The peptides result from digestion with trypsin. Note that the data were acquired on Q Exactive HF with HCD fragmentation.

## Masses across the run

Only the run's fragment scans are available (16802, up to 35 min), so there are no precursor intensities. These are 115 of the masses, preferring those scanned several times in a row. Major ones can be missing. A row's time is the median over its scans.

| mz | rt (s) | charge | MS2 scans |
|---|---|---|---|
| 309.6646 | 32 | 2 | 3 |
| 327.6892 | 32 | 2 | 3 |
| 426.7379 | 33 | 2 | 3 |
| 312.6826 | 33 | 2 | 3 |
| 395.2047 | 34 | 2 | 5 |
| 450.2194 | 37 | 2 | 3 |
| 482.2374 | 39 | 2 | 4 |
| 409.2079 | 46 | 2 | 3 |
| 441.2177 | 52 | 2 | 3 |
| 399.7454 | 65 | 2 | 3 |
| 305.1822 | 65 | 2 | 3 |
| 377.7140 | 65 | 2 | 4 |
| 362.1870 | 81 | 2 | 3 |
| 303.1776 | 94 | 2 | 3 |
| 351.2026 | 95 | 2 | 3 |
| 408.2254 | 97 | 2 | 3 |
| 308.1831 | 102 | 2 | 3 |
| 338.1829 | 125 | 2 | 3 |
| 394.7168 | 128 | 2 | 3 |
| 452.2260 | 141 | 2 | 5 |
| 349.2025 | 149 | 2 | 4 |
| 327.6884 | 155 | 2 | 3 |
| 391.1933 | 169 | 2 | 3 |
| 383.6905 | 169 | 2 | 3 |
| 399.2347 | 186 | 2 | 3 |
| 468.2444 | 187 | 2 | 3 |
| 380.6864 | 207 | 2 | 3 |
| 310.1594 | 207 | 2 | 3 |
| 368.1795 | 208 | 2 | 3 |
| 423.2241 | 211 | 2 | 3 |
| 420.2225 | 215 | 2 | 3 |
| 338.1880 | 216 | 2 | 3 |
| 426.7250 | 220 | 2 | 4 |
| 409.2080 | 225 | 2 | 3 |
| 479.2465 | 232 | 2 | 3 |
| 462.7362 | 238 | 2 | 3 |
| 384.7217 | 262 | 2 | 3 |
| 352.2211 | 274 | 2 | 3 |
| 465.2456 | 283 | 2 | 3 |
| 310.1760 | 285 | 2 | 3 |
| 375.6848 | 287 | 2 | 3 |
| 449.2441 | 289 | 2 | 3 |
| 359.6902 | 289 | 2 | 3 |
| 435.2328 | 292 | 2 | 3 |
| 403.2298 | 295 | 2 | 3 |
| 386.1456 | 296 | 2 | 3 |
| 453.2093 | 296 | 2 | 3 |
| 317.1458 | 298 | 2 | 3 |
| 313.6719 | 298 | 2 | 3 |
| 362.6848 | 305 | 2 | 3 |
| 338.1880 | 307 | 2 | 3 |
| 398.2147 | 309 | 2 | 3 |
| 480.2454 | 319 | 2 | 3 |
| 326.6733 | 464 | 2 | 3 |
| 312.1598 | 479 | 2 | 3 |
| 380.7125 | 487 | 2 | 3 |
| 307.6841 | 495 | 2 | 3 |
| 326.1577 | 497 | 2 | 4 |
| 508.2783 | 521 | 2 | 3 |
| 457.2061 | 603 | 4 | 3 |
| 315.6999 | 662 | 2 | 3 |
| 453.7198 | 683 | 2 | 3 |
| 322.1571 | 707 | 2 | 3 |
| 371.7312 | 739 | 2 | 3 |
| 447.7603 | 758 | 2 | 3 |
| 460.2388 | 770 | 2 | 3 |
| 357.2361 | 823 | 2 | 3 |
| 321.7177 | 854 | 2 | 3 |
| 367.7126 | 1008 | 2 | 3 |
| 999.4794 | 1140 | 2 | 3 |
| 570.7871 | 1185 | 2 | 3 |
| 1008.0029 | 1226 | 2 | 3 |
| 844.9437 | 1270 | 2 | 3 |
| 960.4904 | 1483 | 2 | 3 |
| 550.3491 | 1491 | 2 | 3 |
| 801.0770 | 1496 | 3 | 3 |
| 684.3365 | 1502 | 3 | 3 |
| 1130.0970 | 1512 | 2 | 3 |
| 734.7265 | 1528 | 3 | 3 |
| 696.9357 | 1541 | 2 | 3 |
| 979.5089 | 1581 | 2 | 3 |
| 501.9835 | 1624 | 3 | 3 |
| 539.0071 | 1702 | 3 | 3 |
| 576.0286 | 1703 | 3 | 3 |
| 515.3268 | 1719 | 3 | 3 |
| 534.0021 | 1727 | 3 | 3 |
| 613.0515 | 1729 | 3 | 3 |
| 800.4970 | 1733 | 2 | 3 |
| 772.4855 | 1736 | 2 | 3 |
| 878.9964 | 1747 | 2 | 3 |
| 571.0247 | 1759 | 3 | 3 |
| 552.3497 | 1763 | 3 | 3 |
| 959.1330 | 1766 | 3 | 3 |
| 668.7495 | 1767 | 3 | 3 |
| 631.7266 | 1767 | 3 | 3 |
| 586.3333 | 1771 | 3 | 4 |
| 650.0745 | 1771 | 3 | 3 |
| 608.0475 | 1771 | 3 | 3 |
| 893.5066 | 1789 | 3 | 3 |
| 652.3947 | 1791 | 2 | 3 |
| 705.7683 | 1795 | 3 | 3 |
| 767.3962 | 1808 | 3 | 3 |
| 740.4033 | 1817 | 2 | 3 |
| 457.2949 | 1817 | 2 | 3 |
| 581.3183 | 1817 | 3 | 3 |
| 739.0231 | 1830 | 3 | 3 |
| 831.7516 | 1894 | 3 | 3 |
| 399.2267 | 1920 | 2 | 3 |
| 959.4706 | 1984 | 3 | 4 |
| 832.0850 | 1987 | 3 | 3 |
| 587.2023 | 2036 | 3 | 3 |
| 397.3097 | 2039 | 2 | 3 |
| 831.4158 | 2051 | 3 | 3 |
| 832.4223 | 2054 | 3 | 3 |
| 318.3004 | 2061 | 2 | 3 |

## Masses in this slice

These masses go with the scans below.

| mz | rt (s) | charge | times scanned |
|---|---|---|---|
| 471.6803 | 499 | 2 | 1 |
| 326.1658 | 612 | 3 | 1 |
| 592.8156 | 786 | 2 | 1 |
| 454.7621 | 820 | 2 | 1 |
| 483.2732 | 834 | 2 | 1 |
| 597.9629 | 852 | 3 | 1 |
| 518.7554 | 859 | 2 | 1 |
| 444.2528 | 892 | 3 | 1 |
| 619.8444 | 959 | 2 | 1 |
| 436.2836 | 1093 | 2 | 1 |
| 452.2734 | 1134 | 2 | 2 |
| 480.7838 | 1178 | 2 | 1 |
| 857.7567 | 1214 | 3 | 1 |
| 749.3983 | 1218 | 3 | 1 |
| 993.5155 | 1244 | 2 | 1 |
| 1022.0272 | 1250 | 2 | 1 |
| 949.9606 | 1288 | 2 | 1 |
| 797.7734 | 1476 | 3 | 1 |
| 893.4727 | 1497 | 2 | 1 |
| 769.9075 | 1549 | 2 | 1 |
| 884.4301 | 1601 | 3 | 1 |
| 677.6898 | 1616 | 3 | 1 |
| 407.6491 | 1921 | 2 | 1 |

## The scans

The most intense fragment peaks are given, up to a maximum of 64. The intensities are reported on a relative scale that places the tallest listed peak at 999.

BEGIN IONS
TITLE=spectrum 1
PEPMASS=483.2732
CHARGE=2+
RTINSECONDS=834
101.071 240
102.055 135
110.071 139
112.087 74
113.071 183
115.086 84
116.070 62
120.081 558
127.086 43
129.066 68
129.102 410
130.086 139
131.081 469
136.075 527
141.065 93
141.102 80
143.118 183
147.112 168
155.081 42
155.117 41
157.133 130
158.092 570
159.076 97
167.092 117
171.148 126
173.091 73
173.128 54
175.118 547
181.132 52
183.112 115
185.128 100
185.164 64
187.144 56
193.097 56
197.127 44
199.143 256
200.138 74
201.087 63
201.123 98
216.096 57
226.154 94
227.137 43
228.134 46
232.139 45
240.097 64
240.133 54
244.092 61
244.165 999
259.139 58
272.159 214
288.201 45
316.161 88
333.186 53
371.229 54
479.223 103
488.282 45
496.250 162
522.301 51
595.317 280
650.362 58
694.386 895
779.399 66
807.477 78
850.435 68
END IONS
Shortlist:
#1 [Carbamidomethyl]-TIVVYGTR, probability 0.85
Peak identities:
a2: 244.17
y6: 694.39
y1-NH3: 158.09
y1: 175.12
imm. Y: 136.08
a1: 131.08
y5: 595.32
internal VV: 199.14
b2: 272.16
y4: 496.25
internal VV-CO: 171.15
y4-NH3: 479.22
b1: 159.08
y3-NH3: 316.16
y7: 807.48
imm. R-NH3: 112.09
y2-NH3: 259.14
b3: 371.23
y3: 333.19

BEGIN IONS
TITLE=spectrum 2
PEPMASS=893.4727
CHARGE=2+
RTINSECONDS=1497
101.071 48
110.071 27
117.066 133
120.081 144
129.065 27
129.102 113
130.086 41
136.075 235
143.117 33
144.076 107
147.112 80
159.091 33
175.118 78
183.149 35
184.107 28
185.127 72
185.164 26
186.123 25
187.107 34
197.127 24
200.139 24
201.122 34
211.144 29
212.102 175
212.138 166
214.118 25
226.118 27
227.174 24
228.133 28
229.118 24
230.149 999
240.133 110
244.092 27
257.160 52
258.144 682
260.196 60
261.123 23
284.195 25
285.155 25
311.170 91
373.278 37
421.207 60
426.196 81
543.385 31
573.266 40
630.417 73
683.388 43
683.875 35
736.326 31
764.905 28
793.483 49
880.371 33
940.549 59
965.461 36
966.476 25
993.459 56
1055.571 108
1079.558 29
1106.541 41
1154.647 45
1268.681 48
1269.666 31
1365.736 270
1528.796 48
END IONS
Shortlist:
#1 [Carbamidomethyl]-SLYPNVDFYSGIILK, probability 0.70
Peak identities:
a2: 230.15
b2: 258.14
y12: 1365.74
imm. Y: 136.08
internal PN: 212.10
imm. F: 120.08
a1: 117.07
y1-H2O: 129.10
b2-H2O: 240.13
y9: 1055.57
internal PNV: 311.17
internal PNVD: 426.20
y1: 147.11
y6: 630.42
b3: 421.21
y2: 260.20
y8: 940.55
b8: 993.46
y7: 793.48
y13: 1528.80
y11: 1268.68
y10: 1154.65
y1-NH3: 130.09
internal PNVDF: 573.27
y3: 373.28
internal PNVDFY: 736.33
y5: 543.39
internal PN-CO: 184.11
y13^2+: 764.91
internal NV: 214.12
internal NV-CO: 186.12
internal GII: 284.20
internal II: 227.17
internal YP: 261.12

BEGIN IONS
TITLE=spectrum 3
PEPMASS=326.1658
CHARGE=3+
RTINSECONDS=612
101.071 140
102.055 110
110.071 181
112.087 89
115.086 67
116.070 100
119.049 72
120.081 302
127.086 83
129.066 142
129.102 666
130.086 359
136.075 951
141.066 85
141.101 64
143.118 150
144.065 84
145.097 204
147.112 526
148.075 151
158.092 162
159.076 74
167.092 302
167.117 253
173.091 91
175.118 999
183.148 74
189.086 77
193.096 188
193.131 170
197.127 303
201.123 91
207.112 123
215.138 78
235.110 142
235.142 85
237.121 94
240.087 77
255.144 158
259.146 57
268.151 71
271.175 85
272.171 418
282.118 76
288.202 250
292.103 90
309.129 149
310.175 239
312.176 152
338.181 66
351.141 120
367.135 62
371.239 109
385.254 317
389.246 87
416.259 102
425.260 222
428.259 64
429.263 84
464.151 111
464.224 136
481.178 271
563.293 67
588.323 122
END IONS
Shortlist:
#1 TADTYLHR, probability 0.95
Peak identities:
y1: 175.12
imm. Y: 136.08
y3: 425.26
a2: 145.10
imm. H: 110.07
y1-NH3: 158.09
y2: 312.18
y4: 588.32
b2: 173.09
imm. R-NH3: 112.09

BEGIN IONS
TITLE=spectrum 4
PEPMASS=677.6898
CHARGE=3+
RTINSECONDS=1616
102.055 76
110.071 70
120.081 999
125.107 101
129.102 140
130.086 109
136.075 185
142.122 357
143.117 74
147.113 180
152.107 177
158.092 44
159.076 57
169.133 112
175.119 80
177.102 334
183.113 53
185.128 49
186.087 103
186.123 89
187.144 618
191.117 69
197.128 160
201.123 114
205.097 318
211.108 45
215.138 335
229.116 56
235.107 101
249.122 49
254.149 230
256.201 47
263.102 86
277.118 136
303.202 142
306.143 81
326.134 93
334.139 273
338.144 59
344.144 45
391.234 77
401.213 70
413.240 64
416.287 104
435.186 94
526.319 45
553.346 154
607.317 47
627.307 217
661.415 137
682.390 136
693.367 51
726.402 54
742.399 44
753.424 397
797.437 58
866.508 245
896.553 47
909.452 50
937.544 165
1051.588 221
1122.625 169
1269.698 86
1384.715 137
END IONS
Shortlist:
#1 LTGFEVDFANALAEHLGVK, probability 0.99
Peak identities:
imm. F: 120.08
a2: 187.14
y7: 753.42
b2: 215.14
internal GF-CO: 177.10
internal GF: 205.10
internal GFE: 334.14
y8: 866.51
b3-H2O: 254.15
y10: 1051.59
y1: 147.11
y3^2+: 152.11
y11: 1122.63
y9: 937.54
b2-H2O: 197.13
y5: 553.35
y3: 303.20
y1-H2O: 129.10
y13: 1384.72
internal FE: 277.12
y6: 682.39
internal EV-CO: 201.12
y1-NH3: 130.09
y4: 416.29
internal AN: 186.09
internal DF-CO: 235.11
internal TGFE: 435.19
internal EVD-H2O: 326.13
y12: 1269.70
internal DF: 263.10
internal TGF: 306.14
imm. E: 102.06
imm. H: 110.07
b4-H2O: 401.21
internal AEH: 338.14
internal TG: 159.08
internal EV: 229.12
internal AL: 185.13
internal FE-CO: 249.12
internal EV-H2O: 211.11
internal EVD: 344.14
y14^2+: 742.40
internal AN-CO: 158.09

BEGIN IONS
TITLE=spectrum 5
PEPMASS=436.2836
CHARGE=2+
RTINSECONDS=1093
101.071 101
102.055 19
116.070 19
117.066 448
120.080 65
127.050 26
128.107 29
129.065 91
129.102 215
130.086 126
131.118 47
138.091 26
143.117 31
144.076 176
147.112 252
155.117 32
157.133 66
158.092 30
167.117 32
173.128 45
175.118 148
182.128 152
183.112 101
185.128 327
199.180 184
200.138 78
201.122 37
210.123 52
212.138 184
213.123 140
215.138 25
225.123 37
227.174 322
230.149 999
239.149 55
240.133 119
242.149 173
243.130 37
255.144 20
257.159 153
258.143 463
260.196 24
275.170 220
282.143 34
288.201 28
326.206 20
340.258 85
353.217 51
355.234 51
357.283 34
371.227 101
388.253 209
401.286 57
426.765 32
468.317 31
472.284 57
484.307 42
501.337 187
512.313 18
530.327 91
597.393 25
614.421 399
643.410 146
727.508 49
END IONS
Shortlist:
#1 [Carbamidomethyl]-SLLLLQK, probability 0.75
Peak identities:
a2: 230.15
b2: 258.14
a1: 117.07
y5: 614.42
internal LL: 227.17
y1: 147.11
y2: 275.17
y1-H2O: 129.10
y3: 388.25
y4: 501.34
internal LL-CO: 199.18
internal LQ: 242.15
y2-H2O: 257.16
y1-NH3: 130.09
b2-H2O: 240.13
imm. Q: 101.07
b3: 371.23
internal LLL: 340.26
b3-H2O: 353.22
internal LLQ: 355.23
y6: 727.51
b4: 484.31
internal LLLQ: 468.32
b5: 597.39

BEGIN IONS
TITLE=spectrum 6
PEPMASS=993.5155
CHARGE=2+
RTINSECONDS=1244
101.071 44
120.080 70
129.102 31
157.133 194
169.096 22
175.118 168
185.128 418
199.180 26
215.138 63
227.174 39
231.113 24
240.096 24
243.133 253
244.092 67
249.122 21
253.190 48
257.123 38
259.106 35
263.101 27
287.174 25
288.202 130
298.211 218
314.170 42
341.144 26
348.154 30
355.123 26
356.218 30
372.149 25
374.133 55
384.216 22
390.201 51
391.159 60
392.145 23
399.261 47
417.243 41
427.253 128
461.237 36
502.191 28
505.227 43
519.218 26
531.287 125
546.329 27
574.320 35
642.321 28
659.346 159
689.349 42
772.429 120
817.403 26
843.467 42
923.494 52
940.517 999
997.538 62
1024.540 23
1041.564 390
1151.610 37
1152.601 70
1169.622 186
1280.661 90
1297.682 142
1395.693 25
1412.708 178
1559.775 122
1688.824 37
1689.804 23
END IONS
Shortlist:
#1 ALLEFDQQTPALQNEIR, probability 0.99
Peak identities:
y8: 940.52
b2: 185.13
y9: 1041.56
internal LE: 243.13
b3: 298.21
a2: 157.13
y10: 1169.62
y12: 1412.71
y1: 175.12
y5: 659.35
y11: 1297.68
y2: 288.20
b4: 427.25
y4: 531.29
y13: 1559.78
y6: 772.43
y11-NH3: 1280.66
y10-NH3: 1152.60
imm. F: 120.08
internal DQ: 244.09
internal LE-CO: 215.14
internal FDQ: 391.16
internal EFD-H2O: 374.13
y8-NH3: 923.49
internal LEF: 390.20
a4: 399.26
imm. Q: 101.07
internal LEFD: 505.23
y7: 843.47
b6: 689.35
y3: 417.24
internal LL: 227.17
internal QQ: 257.12
y14: 1688.82
y10-H2O: 1151.61
b5: 574.32
internal LLE: 356.22
y5-NH3: 642.32
a5: 546.33
internal FD: 263.10
internal LL-CO: 199.18
b7: 817.40
internal FDQQ: 519.22
internal DQQ: 372.15
y12-NH3: 1395.69
internal EFD: 392.15
y9-NH3: 1024.54
internal PA: 169.10

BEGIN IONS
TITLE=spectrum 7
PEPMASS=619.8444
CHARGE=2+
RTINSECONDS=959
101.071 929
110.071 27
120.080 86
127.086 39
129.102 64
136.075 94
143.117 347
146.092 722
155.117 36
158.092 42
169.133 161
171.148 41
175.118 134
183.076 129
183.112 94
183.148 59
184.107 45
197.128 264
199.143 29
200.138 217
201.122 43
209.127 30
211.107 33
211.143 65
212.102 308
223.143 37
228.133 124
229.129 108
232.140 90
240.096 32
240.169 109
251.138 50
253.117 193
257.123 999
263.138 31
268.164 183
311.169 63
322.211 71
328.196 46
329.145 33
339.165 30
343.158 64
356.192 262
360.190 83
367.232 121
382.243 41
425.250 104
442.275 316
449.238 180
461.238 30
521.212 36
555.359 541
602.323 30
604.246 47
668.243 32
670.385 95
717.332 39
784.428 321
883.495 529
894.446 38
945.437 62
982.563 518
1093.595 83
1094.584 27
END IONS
Shortlist:
#1 [Carbamidomethyl]-AQVVNDLPIGR, probability 0.70
Peak identities:
b2: 257.12
a1: 101.07
y5: 555.36
y8: 883.50
y9: 982.56
y7: 784.43
y4: 442.28
b3: 356.19
internal QV-CO: 200.14
internal PIG: 268.16
y1: 175.12
internal QV: 228.13
a2: 229.13
y4-NH3: 425.25
y6: 670.39
y2: 232.14
y10-NH3: 1093.60
internal LP: 211.14
internal NDL: 343.16
internal LP-CO: 183.15
a3: 328.20
y1-NH3: 158.09
internal VV-CO: 171.15
internal VND: 329.15
b2-NH3: 240.10
b3-NH3: 339.17
internal VV: 199.14

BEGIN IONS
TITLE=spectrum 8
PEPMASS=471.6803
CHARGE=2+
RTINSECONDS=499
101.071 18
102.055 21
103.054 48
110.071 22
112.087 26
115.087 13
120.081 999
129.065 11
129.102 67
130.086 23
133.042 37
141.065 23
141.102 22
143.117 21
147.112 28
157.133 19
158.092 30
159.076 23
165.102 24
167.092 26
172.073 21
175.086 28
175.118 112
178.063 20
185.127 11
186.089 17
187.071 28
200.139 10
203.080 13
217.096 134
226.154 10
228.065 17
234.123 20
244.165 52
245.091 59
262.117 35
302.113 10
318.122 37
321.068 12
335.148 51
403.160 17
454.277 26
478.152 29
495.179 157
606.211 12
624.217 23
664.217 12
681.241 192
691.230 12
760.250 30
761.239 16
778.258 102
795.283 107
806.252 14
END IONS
Shortlist:
#1 FNGEC[Carbamidomethyl]C[Carbamidomethyl]R, probability 0.99
Peak identities:
imm. F: 120.08
y5: 681.24
y3: 495.18
y1: 175.12
y6: 795.28
y6-NH3: 778.26
b2-NH3: 245.09
y2: 335.15
y2-NH3: 318.12
imm. C(cam): 133.04
b2: 262.12
y1-NH3: 158.09
y3-NH3: 478.15
internal GE: 187.07
imm. R-NH3: 112.09
y4: 624.22
internal GE-CO: 159.08
internal NG: 172.07
imm. E: 102.06
a2: 234.12
y4-H2O: 606.21
y5-NH3: 664.22
internal C[Carbamidomethyl]C[Carbamidomethyl]: 321.07
b3-NH3: 302.11

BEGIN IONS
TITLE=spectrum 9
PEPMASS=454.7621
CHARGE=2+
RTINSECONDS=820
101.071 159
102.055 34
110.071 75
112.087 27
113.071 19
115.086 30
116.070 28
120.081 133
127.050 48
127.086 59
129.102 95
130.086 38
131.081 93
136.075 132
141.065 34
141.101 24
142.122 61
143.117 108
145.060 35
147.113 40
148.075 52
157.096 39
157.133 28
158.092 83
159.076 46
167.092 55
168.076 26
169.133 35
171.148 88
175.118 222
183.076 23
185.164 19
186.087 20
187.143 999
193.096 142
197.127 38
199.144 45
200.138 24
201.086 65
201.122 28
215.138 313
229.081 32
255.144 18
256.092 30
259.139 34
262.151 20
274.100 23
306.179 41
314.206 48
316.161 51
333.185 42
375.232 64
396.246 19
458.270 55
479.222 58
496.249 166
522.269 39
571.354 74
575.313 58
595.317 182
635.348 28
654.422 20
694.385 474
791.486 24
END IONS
Relative to scan 1, the neutral mass is about 57.02 Da lighter. Shared peaks include that scan's y1, y3, y4, y5 and y6. Shifted by that mass: that scan's b2 to 215.14, b3 to 314.21.
Shortlist:
#1 TIVVYGTR, probability 0.99
Peak identities:
a2: 187.14
y6: 694.39
b2: 215.14
y1: 175.12
y5: 595.32
y4: 496.25
imm. Y: 136.08
internal GT-CO: 131.08
internal VV-CO: 171.15
y1-NH3: 158.09
y4-NH3: 479.22
y3-NH3: 316.16
b3: 314.21
internal GT: 159.08
internal VV: 199.14
y3: 333.19
b2-H2O: 197.13
internal GT-H2O: 141.07
y2-NH3: 259.14
imm. R-NH3: 112.09

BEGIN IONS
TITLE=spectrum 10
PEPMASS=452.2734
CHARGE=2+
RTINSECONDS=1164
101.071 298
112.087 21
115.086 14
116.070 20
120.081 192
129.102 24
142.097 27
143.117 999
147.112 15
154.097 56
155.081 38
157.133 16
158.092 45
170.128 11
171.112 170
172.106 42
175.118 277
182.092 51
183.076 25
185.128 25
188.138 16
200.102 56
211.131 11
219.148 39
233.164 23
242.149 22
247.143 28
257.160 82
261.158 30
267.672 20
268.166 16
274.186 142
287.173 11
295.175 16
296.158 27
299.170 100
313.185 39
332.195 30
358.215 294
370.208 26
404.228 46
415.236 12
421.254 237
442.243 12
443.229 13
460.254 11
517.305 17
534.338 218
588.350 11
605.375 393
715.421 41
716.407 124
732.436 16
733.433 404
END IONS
Shortlist:
#1 GIQALFVR, probability 0.99
Peak identities:
a2: 143.12
y6: 733.43
y5: 605.38
imm. Q: 101.07
y1: 175.12
y3: 421.25
y4: 534.34
imm. F: 120.08
b2: 171.11
y2: 274.19
y6-NH3: 716.41
b3: 299.17
y2-NH3: 257.16
internal QA: 200.10
y3-NH3: 404.23
y1-NH3: 158.09
internal QA-CO: 172.11
internal FV-CO: 219.15
internal IQA: 313.19
internal ALF: 332.20
internal LF: 261.16
internal FV: 247.14
b4: 370.21
internal AL: 185.13
internal LF-CO: 233.16
internal IQ: 242.15
imm. R-NH3: 112.09
y4^2+: 267.67
internal AL-CO: 157.13
internal QALF: 460.25
y5-NH3: 588.35

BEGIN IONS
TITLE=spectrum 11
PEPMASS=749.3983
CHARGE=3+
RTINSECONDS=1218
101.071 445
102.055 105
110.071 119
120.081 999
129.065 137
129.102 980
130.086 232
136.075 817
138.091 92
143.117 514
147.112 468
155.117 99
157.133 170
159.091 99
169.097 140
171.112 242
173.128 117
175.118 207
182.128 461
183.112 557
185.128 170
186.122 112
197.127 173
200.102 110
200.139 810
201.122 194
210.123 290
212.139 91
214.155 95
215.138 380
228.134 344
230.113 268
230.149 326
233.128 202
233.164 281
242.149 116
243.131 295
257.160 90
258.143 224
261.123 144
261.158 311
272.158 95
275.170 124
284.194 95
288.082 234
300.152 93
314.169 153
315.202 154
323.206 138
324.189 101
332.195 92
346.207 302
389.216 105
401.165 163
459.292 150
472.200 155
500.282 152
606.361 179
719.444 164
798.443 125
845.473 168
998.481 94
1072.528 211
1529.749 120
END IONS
Shortlist:
#1 QVLFTKPYYDNSALFIAQK, probability 0.90
Peak identities:
imm. F: 120.08
y1-H2O: 129.10
imm. Y: 136.08
a2: 200.14
y1: 147.11
a1: 101.07
b2: 228.13
y4^2+: 230.15
internal LF: 261.16
y3: 346.21
b2-H2O: 210.12
internal LF-CO: 233.16
y1-NH3: 130.09
y2-NH3: 258.14
internal PY-CO: 233.13
y5: 606.36
internal AL-CO: 157.13
internal AL: 185.13
y6: 719.44
y4: 459.29
internal PY: 261.12
b3-H2O: 323.21
y2: 275.17
y13: 1529.75
internal AQ: 200.10
internal KPY: 389.22
b3-NH3: 324.19
internal SAL: 272.16
internal ALF: 332.20
y2^2+: 138.09
y2-H2O: 257.16

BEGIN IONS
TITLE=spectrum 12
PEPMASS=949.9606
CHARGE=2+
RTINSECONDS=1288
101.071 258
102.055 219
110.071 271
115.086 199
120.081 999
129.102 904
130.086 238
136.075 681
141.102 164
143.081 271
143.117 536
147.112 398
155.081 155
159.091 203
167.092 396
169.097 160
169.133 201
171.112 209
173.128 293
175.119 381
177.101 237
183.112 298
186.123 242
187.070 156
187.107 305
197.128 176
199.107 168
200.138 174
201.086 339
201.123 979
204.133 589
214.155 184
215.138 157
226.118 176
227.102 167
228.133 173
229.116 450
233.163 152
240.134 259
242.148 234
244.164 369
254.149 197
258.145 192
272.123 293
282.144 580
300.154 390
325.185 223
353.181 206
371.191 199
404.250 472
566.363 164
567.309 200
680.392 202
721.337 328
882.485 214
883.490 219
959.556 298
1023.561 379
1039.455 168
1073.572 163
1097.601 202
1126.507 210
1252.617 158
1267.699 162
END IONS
Shortlist:
#1 EVAAEFDNPVM[Oxidation]LYSIGK, probability 0.99
Peak identities:
imm. F: 120.08
a2: 201.12
y1-H2O: 129.10
imm. Y: 136.08
y2: 204.13
b3-H2O: 282.14
internal VA-CO: 143.12
y4: 404.25
b2: 229.12
y1: 147.11
b3: 300.15
y9: 1023.56
internal AE: 201.09
y2-NH3: 187.11
y9-CH4SO: 959.56
internal AAE: 272.12
internal AA: 143.08
internal SIG-H2O: 240.13
y2-H2O: 186.12
y1-NH3: 130.09
internal VAA: 242.15
a1: 102.06
internal VA: 171.11
b4-H2O: 353.18
y6: 680.39
internal PV-CO: 169.13
y5: 567.31
b4: 371.19
internal AA-CO: 115.09
internal SIG: 258.15
internal PV: 197.13
y11: 1252.62

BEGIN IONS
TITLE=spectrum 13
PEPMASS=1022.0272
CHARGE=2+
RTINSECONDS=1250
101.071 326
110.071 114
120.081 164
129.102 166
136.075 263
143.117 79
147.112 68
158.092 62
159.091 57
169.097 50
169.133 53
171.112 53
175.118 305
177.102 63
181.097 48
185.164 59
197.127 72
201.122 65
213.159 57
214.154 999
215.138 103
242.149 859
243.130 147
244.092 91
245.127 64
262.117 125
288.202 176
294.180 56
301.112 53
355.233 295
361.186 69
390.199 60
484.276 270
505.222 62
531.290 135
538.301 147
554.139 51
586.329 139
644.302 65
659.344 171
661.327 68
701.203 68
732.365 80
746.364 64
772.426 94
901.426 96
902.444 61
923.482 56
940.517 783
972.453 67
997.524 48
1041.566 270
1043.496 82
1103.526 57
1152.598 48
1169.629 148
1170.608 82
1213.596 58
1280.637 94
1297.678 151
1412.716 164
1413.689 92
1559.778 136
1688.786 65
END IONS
Compared with scan 6, the neutral mass is about 57.02 Da heavier. Shared peaks include scan 6's y5, y6, y8, y9, y10, y11, y12 and y13. Moved by the same mass: that scan's b2 to 242.15, b3 to 355.23, b4 to 484.28, b6 to 746.36.
Shortlist:
#1 [Carbamidomethyl]-ALLEFDQQTPALQNEIR, probability 0.70
Peak identities:
a2: 214.15
b2: 242.15
y8: 940.52
a1: 101.07
y1: 175.12
b3: 355.23
b4: 484.28
y9: 1041.57
y2: 288.20
y5: 659.34
y12: 1412.72
imm. F: 120.08
y11: 1297.68
y10: 1169.63
y13: 1559.78
y4: 531.29
y6: 772.43
internal DQ: 244.09
b6: 746.36
y1-NH3: 158.09
internal LEF: 390.20
b9: 1103.53
y8-NH3: 923.48
internal PA: 169.10
y10-NH3: 1152.60

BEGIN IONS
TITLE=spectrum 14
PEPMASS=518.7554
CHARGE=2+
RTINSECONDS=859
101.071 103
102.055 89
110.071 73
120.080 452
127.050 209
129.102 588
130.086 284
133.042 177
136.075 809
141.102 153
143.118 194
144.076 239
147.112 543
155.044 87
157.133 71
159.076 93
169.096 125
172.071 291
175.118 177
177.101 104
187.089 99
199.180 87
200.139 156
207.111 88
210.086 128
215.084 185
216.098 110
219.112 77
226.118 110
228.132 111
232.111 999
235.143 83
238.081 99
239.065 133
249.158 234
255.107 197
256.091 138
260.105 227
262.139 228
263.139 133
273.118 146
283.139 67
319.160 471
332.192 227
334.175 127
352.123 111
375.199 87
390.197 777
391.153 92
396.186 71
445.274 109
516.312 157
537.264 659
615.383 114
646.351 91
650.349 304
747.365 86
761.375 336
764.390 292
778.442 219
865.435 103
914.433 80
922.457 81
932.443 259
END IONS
Shortlist:
#1 NGTNLFAGDK, probability 0.99
Peak identities:
y4: 390.20
y5: 537.26
y1-H2O: 129.10
y1: 147.11
y3: 319.16
imm. F: 120.08
y6: 650.35
y7: 764.39
b2: 172.07
y1-NH3: 130.09
a2: 144.08
y2: 262.14
b3-H2O: 255.11
b3: 273.12
b3-NH3: 256.09
y8: 865.44
internal NLF: 375.20
b2-NH3: 155.04
y7-NH3: 747.37
y9: 922.46

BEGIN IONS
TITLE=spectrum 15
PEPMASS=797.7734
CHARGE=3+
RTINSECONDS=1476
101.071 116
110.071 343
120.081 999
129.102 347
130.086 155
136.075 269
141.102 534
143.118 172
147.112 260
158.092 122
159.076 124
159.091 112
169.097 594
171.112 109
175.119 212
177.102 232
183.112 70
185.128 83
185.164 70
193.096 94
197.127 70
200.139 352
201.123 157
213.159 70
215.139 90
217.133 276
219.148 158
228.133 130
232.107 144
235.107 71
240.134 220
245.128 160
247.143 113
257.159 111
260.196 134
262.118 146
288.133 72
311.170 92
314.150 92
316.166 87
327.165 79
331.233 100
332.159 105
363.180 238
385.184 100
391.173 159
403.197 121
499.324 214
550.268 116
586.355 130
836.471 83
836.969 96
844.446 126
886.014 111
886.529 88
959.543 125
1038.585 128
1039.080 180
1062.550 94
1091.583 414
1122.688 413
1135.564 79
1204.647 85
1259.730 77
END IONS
Shortlist:
#1 APFSAFVNNLAHPAAAIISPAALK, probability 0.99
Peak identities:
imm. F: 120.08
b2: 169.10
a2: 141.10
y12: 1122.69
internal NL-CO: 200.14
y1-H2O: 129.10
imm. H: 110.07
internal PF-CO: 217.13
y1: 147.11
internal PAA: 240.13
y5: 499.32
y21^2+ 13C: 1039.08
internal PF: 245.13
internal FV-CO: 219.15
internal IS: 201.12
y1-NH3: 130.09
y2: 260.20
internal NL: 228.13
y6: 586.36
y21^2+: 1038.59
y19^2+: 959.54
internal SA: 159.08
b4: 403.20
internal PFSAF: 550.27
internal FV: 247.14
y18^2+: 886.01
internal PFS: 332.16
b4-H2O: 385.18
y3: 331.23
y17^2+ 13C: 836.97
internal PAAA: 311.17
internal PFS-H2O: 314.15
b3: 316.17
y17^2+: 836.47
internal LA: 185.13
internal SPAA: 327.17
y13: 1259.73
internal FS: 235.11
internal IS-H2O: 183.11

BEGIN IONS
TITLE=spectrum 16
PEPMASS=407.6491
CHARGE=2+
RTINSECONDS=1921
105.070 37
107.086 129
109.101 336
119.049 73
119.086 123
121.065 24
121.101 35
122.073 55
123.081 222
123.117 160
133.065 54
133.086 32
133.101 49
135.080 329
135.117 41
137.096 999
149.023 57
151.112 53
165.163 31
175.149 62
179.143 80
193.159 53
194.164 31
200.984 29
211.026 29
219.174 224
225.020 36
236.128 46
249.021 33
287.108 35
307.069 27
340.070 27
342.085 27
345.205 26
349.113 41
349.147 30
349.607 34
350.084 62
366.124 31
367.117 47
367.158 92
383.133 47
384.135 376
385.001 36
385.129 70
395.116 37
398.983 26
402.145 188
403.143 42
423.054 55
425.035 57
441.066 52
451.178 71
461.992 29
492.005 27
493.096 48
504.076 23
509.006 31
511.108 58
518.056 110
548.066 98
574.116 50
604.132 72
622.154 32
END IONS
Shortlist: no confident match

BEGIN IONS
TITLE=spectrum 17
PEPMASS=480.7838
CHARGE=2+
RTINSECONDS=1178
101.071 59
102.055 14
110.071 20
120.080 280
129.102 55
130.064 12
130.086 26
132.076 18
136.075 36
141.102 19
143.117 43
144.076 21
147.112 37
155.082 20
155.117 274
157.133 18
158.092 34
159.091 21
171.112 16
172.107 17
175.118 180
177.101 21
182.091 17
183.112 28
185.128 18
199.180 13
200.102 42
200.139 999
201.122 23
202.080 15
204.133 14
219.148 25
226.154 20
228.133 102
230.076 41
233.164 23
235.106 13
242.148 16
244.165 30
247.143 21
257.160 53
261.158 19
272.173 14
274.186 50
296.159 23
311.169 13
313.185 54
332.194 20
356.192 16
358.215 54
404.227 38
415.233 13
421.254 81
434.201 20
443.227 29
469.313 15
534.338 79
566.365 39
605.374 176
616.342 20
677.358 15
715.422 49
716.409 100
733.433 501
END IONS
Compared with scan 10, the neutral mass is about 57.02 Da heavier. The peaks in common include that scan's y1, y2, y3, y4, y5 and y6. Moved by the same mass: that scan's b2 to 228.13, b3 to 356.19.
Shortlist:
#1 [Carbamidomethyl]-GIQALFVR, probability 0.70
Peak identities:
a2: 200.14
y6: 733.43
imm. F: 120.08
y1: 175.12
y5: 605.37
b2: 228.13
y6-NH3: 716.41
y3: 421.25
y4: 534.34
imm. Q: 101.07
internal IQA: 313.19
y2-NH3: 257.16
y2: 274.19
internal QA: 200.10
y3-NH3: 404.23
y1-NH3: 158.09
internal FV-CO: 219.15
internal LF-CO: 233.16
internal FV: 247.14
internal ALF: 332.19
internal LF: 261.16
internal AL-CO: 157.13
internal AL: 185.13
internal QA-CO: 172.11
internal IQ: 242.15
b3: 356.19

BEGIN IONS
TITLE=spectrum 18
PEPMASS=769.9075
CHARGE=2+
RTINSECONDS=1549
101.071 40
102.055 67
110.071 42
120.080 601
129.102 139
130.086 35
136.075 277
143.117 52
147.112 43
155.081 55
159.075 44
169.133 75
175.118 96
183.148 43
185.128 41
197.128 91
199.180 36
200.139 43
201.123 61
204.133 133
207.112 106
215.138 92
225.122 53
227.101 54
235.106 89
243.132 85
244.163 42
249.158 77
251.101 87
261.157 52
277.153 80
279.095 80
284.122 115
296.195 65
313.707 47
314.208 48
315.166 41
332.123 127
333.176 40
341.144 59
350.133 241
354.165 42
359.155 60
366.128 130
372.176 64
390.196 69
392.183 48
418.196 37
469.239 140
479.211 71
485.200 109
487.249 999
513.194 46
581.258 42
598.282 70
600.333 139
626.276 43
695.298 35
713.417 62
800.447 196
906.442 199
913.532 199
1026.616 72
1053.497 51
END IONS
Shortlist:
#1 FSDYLLSLLPGEGK, probability 0.99
Peak identities:
y5: 487.25
imm. F: 120.08
imm. Y: 136.08
b3: 350.13
y9: 913.53
y8: 800.45
y5-H2O: 469.24
y6: 600.33
y1-H2O: 129.10
y2: 204.13
internal SDY: 366.13
b3-H2O: 332.12
internal PGE: 284.12
a4: 485.20
a2: 207.11
b2: 235.11
internal DY-CO: 251.10
internal DY: 279.10
internal YL: 277.15
internal YL-CO: 249.16
y10: 1026.62
internal SDYL: 479.21
a5: 598.28
y4: 390.20
imm. E: 102.06
internal LLS-H2O: 296.20
y7: 713.42
internal LS: 201.12
internal PGEG: 341.14
internal PG: 155.08
internal LLS: 314.21
internal DYL: 392.18
b4: 513.19
y1: 147.11
b5: 626.28
y3-H2O: 315.17
y3: 333.18
y1-NH3: 130.09

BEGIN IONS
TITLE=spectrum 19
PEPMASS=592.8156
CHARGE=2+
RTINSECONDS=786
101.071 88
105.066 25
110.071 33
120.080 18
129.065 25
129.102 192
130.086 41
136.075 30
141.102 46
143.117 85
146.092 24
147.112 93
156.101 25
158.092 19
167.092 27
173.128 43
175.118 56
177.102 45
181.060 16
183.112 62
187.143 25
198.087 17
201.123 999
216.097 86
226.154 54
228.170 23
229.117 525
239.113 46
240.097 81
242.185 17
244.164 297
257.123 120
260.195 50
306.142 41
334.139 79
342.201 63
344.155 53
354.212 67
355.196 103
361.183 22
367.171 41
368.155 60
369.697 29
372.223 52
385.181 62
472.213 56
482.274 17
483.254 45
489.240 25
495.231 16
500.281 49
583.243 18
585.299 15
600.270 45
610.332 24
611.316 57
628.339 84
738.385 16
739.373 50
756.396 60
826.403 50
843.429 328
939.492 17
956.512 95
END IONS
Shortlist:
#1 DLLSQQQQPK, probability 0.99
Peak identities:
a2: 201.12
b2: 229.12
y7: 843.43
y2: 244.16
y1-H2O: 129.10
internal QQ: 257.12
y3-NH3: 355.20
y8: 956.51
y1: 147.11
imm. Q: 101.07
internal SQ: 216.10
y5: 628.34
y3-H2O: 354.21
b3: 342.20
internal QQQ: 385.18
y6: 756.40
y5-NH3: 611.32
internal SQQQ: 472.21
y2-H2O: 226.15
internal SQQ: 344.16
y3: 372.22
y6-NH3: 739.37
y7-NH3: 826.40
y4: 500.28
y4-NH3: 483.25
y1-NH3: 130.09
y4-H2O: 482.27
y8-NH3: 939.49
internal SQ-H2O: 198.09

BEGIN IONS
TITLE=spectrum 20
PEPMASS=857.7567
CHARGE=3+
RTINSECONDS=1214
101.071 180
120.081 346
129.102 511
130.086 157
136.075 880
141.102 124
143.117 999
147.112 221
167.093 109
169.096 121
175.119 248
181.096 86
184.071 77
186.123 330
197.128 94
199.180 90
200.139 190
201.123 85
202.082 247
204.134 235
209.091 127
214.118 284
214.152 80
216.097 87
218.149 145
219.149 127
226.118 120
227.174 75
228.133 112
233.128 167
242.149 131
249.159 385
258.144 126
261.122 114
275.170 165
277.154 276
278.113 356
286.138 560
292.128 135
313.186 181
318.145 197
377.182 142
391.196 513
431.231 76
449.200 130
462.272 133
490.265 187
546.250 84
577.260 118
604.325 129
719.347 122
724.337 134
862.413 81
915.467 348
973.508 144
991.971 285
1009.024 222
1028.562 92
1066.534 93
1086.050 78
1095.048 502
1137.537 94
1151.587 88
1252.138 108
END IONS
Shortlist:
#1 LYNVVPYGIDD[Carbamidomethyl]KGQIDYDDLAK, probability 0.15
#2 LYNVVPYGIDDK[Carbamidomethyl]GQIDYDDLAK, probability 0.15
#3 LYNVVPYGIDDKGQID[Carbamidomethyl]YDDLAK, probability 0.05
Too few site-determining ions to place the modification firmly.
Peak identities, assuming the first:
imm. Y: 136.08
internal GID: 286.14
b3: 391.20
y1-H2O: 129.10
a2: 249.16
y17^2+: 991.97
b2: 277.15
y1: 147.11
internal PYG: 318.15
y2-H2O: 200.14
b4: 490.27
internal NVV: 313.19
imm. Q: 101.07
y1-NH3: 130.09
y2: 218.15
internal YNV: 377.18
a4: 462.27
internal YGID: 449.20
y12^2+: 719.35
y10: 1137.54
y2-NH3: 201.12
internal PYGID: 546.25

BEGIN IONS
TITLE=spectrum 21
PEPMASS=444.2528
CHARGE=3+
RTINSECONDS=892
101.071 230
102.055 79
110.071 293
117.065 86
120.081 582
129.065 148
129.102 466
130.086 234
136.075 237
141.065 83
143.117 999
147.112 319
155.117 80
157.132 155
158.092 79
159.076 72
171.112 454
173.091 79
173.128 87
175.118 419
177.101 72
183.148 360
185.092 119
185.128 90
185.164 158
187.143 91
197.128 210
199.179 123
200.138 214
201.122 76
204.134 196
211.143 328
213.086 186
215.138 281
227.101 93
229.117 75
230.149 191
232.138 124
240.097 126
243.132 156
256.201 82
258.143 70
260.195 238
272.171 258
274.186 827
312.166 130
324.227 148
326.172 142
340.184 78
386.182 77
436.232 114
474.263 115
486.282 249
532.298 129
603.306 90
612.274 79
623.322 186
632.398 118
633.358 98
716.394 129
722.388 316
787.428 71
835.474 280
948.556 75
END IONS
Shortlist:
#1 VADPIIVHPDVR, probability 0.99
Peak identities:
a2: 143.12
y2: 274.19
b2: 171.11
y1: 175.12
y6: 722.39
imm. H: 110.07
y7: 835.47
y5: 623.32
internal PII: 324.23
internal DPI: 326.17
y5^2+: 312.17
y1-NH3: 158.09
y8: 948.56
a3: 258.14

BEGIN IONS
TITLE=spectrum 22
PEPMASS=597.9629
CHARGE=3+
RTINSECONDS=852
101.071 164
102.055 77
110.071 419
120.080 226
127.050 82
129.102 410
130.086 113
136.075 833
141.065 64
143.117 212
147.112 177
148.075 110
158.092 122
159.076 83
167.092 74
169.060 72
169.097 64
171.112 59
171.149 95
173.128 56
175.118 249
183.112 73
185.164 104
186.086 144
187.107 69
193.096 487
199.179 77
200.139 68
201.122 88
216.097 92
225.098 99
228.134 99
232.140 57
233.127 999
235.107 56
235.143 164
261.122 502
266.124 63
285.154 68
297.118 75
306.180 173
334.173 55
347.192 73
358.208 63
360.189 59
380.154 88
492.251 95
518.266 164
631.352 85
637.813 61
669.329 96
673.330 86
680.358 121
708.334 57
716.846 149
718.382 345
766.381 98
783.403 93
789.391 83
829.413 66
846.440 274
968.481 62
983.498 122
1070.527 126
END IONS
Shortlist:
#1 PYVSAGFSHQSLGQTGR, probability 0.99
Peak identities:
a2: 233.13
imm. Y: 136.08
b2: 261.12
imm. H: 110.07
y7: 718.38
y8: 846.44
y1: 175.12
imm. F: 120.08
internal LG-CO: 143.12
imm. Q: 101.07
y14^2+: 716.85
internal GQ: 186.09
y10: 1070.53
y9: 983.50
y1-NH3: 158.09
internal SH: 225.10
y15^2+: 766.38
y9^2+: 492.25
internal QS: 216.10
internal SL: 201.12
y13^2+: 673.33
y6: 631.35
internal SA: 159.08
internal SL-H2O: 183.11
internal VS: 187.11
y8-NH3: 829.41
internal VS-H2O: 169.10
internal SA-H2O: 141.07
internal HQ: 266.12
b12^2+: 637.81
internal LG: 171.11
b3: 360.19
y14-NH3^2+: 708.33
y2: 232.14
internal FS: 235.11
internal SL-CO: 173.13

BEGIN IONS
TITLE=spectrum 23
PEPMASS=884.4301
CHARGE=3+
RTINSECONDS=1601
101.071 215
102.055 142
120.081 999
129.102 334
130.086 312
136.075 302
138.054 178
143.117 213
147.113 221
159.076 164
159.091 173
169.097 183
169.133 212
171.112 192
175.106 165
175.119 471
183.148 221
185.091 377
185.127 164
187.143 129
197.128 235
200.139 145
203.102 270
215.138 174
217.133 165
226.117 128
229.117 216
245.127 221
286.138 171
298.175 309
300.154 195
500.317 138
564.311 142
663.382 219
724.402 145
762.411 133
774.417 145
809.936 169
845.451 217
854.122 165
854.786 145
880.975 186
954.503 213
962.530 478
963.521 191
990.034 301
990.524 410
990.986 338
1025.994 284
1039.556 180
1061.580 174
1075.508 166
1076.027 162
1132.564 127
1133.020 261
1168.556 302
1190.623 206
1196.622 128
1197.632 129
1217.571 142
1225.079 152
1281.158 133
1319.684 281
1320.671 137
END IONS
Shortlist:
#1 TTLADVAGC[Carbamidomethyl]DEAKEEVGELVEFLR, probability 0.99
Peak identities:
imm. F: 120.08
y8: 962.53
y1: 175.12
b2-H2O: 185.09
b3-H2O: 298.18
y21^2+: 1168.56
y18^2+: 1025.99
y11: 1319.68
b2: 203.10
y20^2+: 1133.02
y5: 663.38
y10: 1190.62
internal LAD: 300.15
y9: 1061.58
internal ADV: 286.14
y19^2+: 1075.51
a2: 175.11
y22^2+: 1225.08
y12^2+: 724.40
imm. E: 102.06
y4: 564.31

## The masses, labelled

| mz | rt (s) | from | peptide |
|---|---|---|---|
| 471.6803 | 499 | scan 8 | FNGEC[Carbamidomethyl]C[Carbamidomethyl]R |
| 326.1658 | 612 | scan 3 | TADTYLHR |
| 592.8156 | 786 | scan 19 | DLLSQQQQPK |
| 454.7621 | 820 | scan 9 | TIVVYGTR |
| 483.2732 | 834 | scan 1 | [Carbamidomethyl]-TIVVYGTR |
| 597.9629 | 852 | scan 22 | PYVSAGFSHQSLGQTGR |
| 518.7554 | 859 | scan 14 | NGTNLFAGDK |
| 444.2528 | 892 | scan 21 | VADPIIVHPDVR |
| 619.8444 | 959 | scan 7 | [Carbamidomethyl]-AQVVNDLPIGR (uncertain) |
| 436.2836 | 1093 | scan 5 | [Carbamidomethyl]-SLLLLQK (uncertain) |
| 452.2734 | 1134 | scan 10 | GIQALFVR |
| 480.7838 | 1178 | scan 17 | [Carbamidomethyl]-GIQALFVR (uncertain) |
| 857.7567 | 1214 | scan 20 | LYNVVPYGIDD[Carbamidomethyl]KGQIDYDDLAK (only a guess) |
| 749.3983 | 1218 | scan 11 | QVLFTKPYYDNSALFIAQK |
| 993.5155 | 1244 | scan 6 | ALLEFDQQTPALQNEIR |
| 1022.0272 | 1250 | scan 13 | [Carbamidomethyl]-ALLEFDQQTPALQNEIR (uncertain) |
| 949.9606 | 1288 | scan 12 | EVAAEFDNPVM[Oxidation]LYSIGK |
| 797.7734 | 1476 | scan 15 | APFSAFVNNLAHPAAAIISPAALK |
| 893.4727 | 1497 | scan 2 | [Carbamidomethyl]-SLYPNVDFYSGIILK (uncertain) |
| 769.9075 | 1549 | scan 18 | FSDYLLSLLPGEGK |
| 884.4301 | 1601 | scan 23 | TTLADVAGC[Carbamidomethyl]DEAKEEVGELVEFLR |
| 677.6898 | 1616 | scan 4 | LTGFEVDFANALAEHLGVK |
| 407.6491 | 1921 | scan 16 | unknown |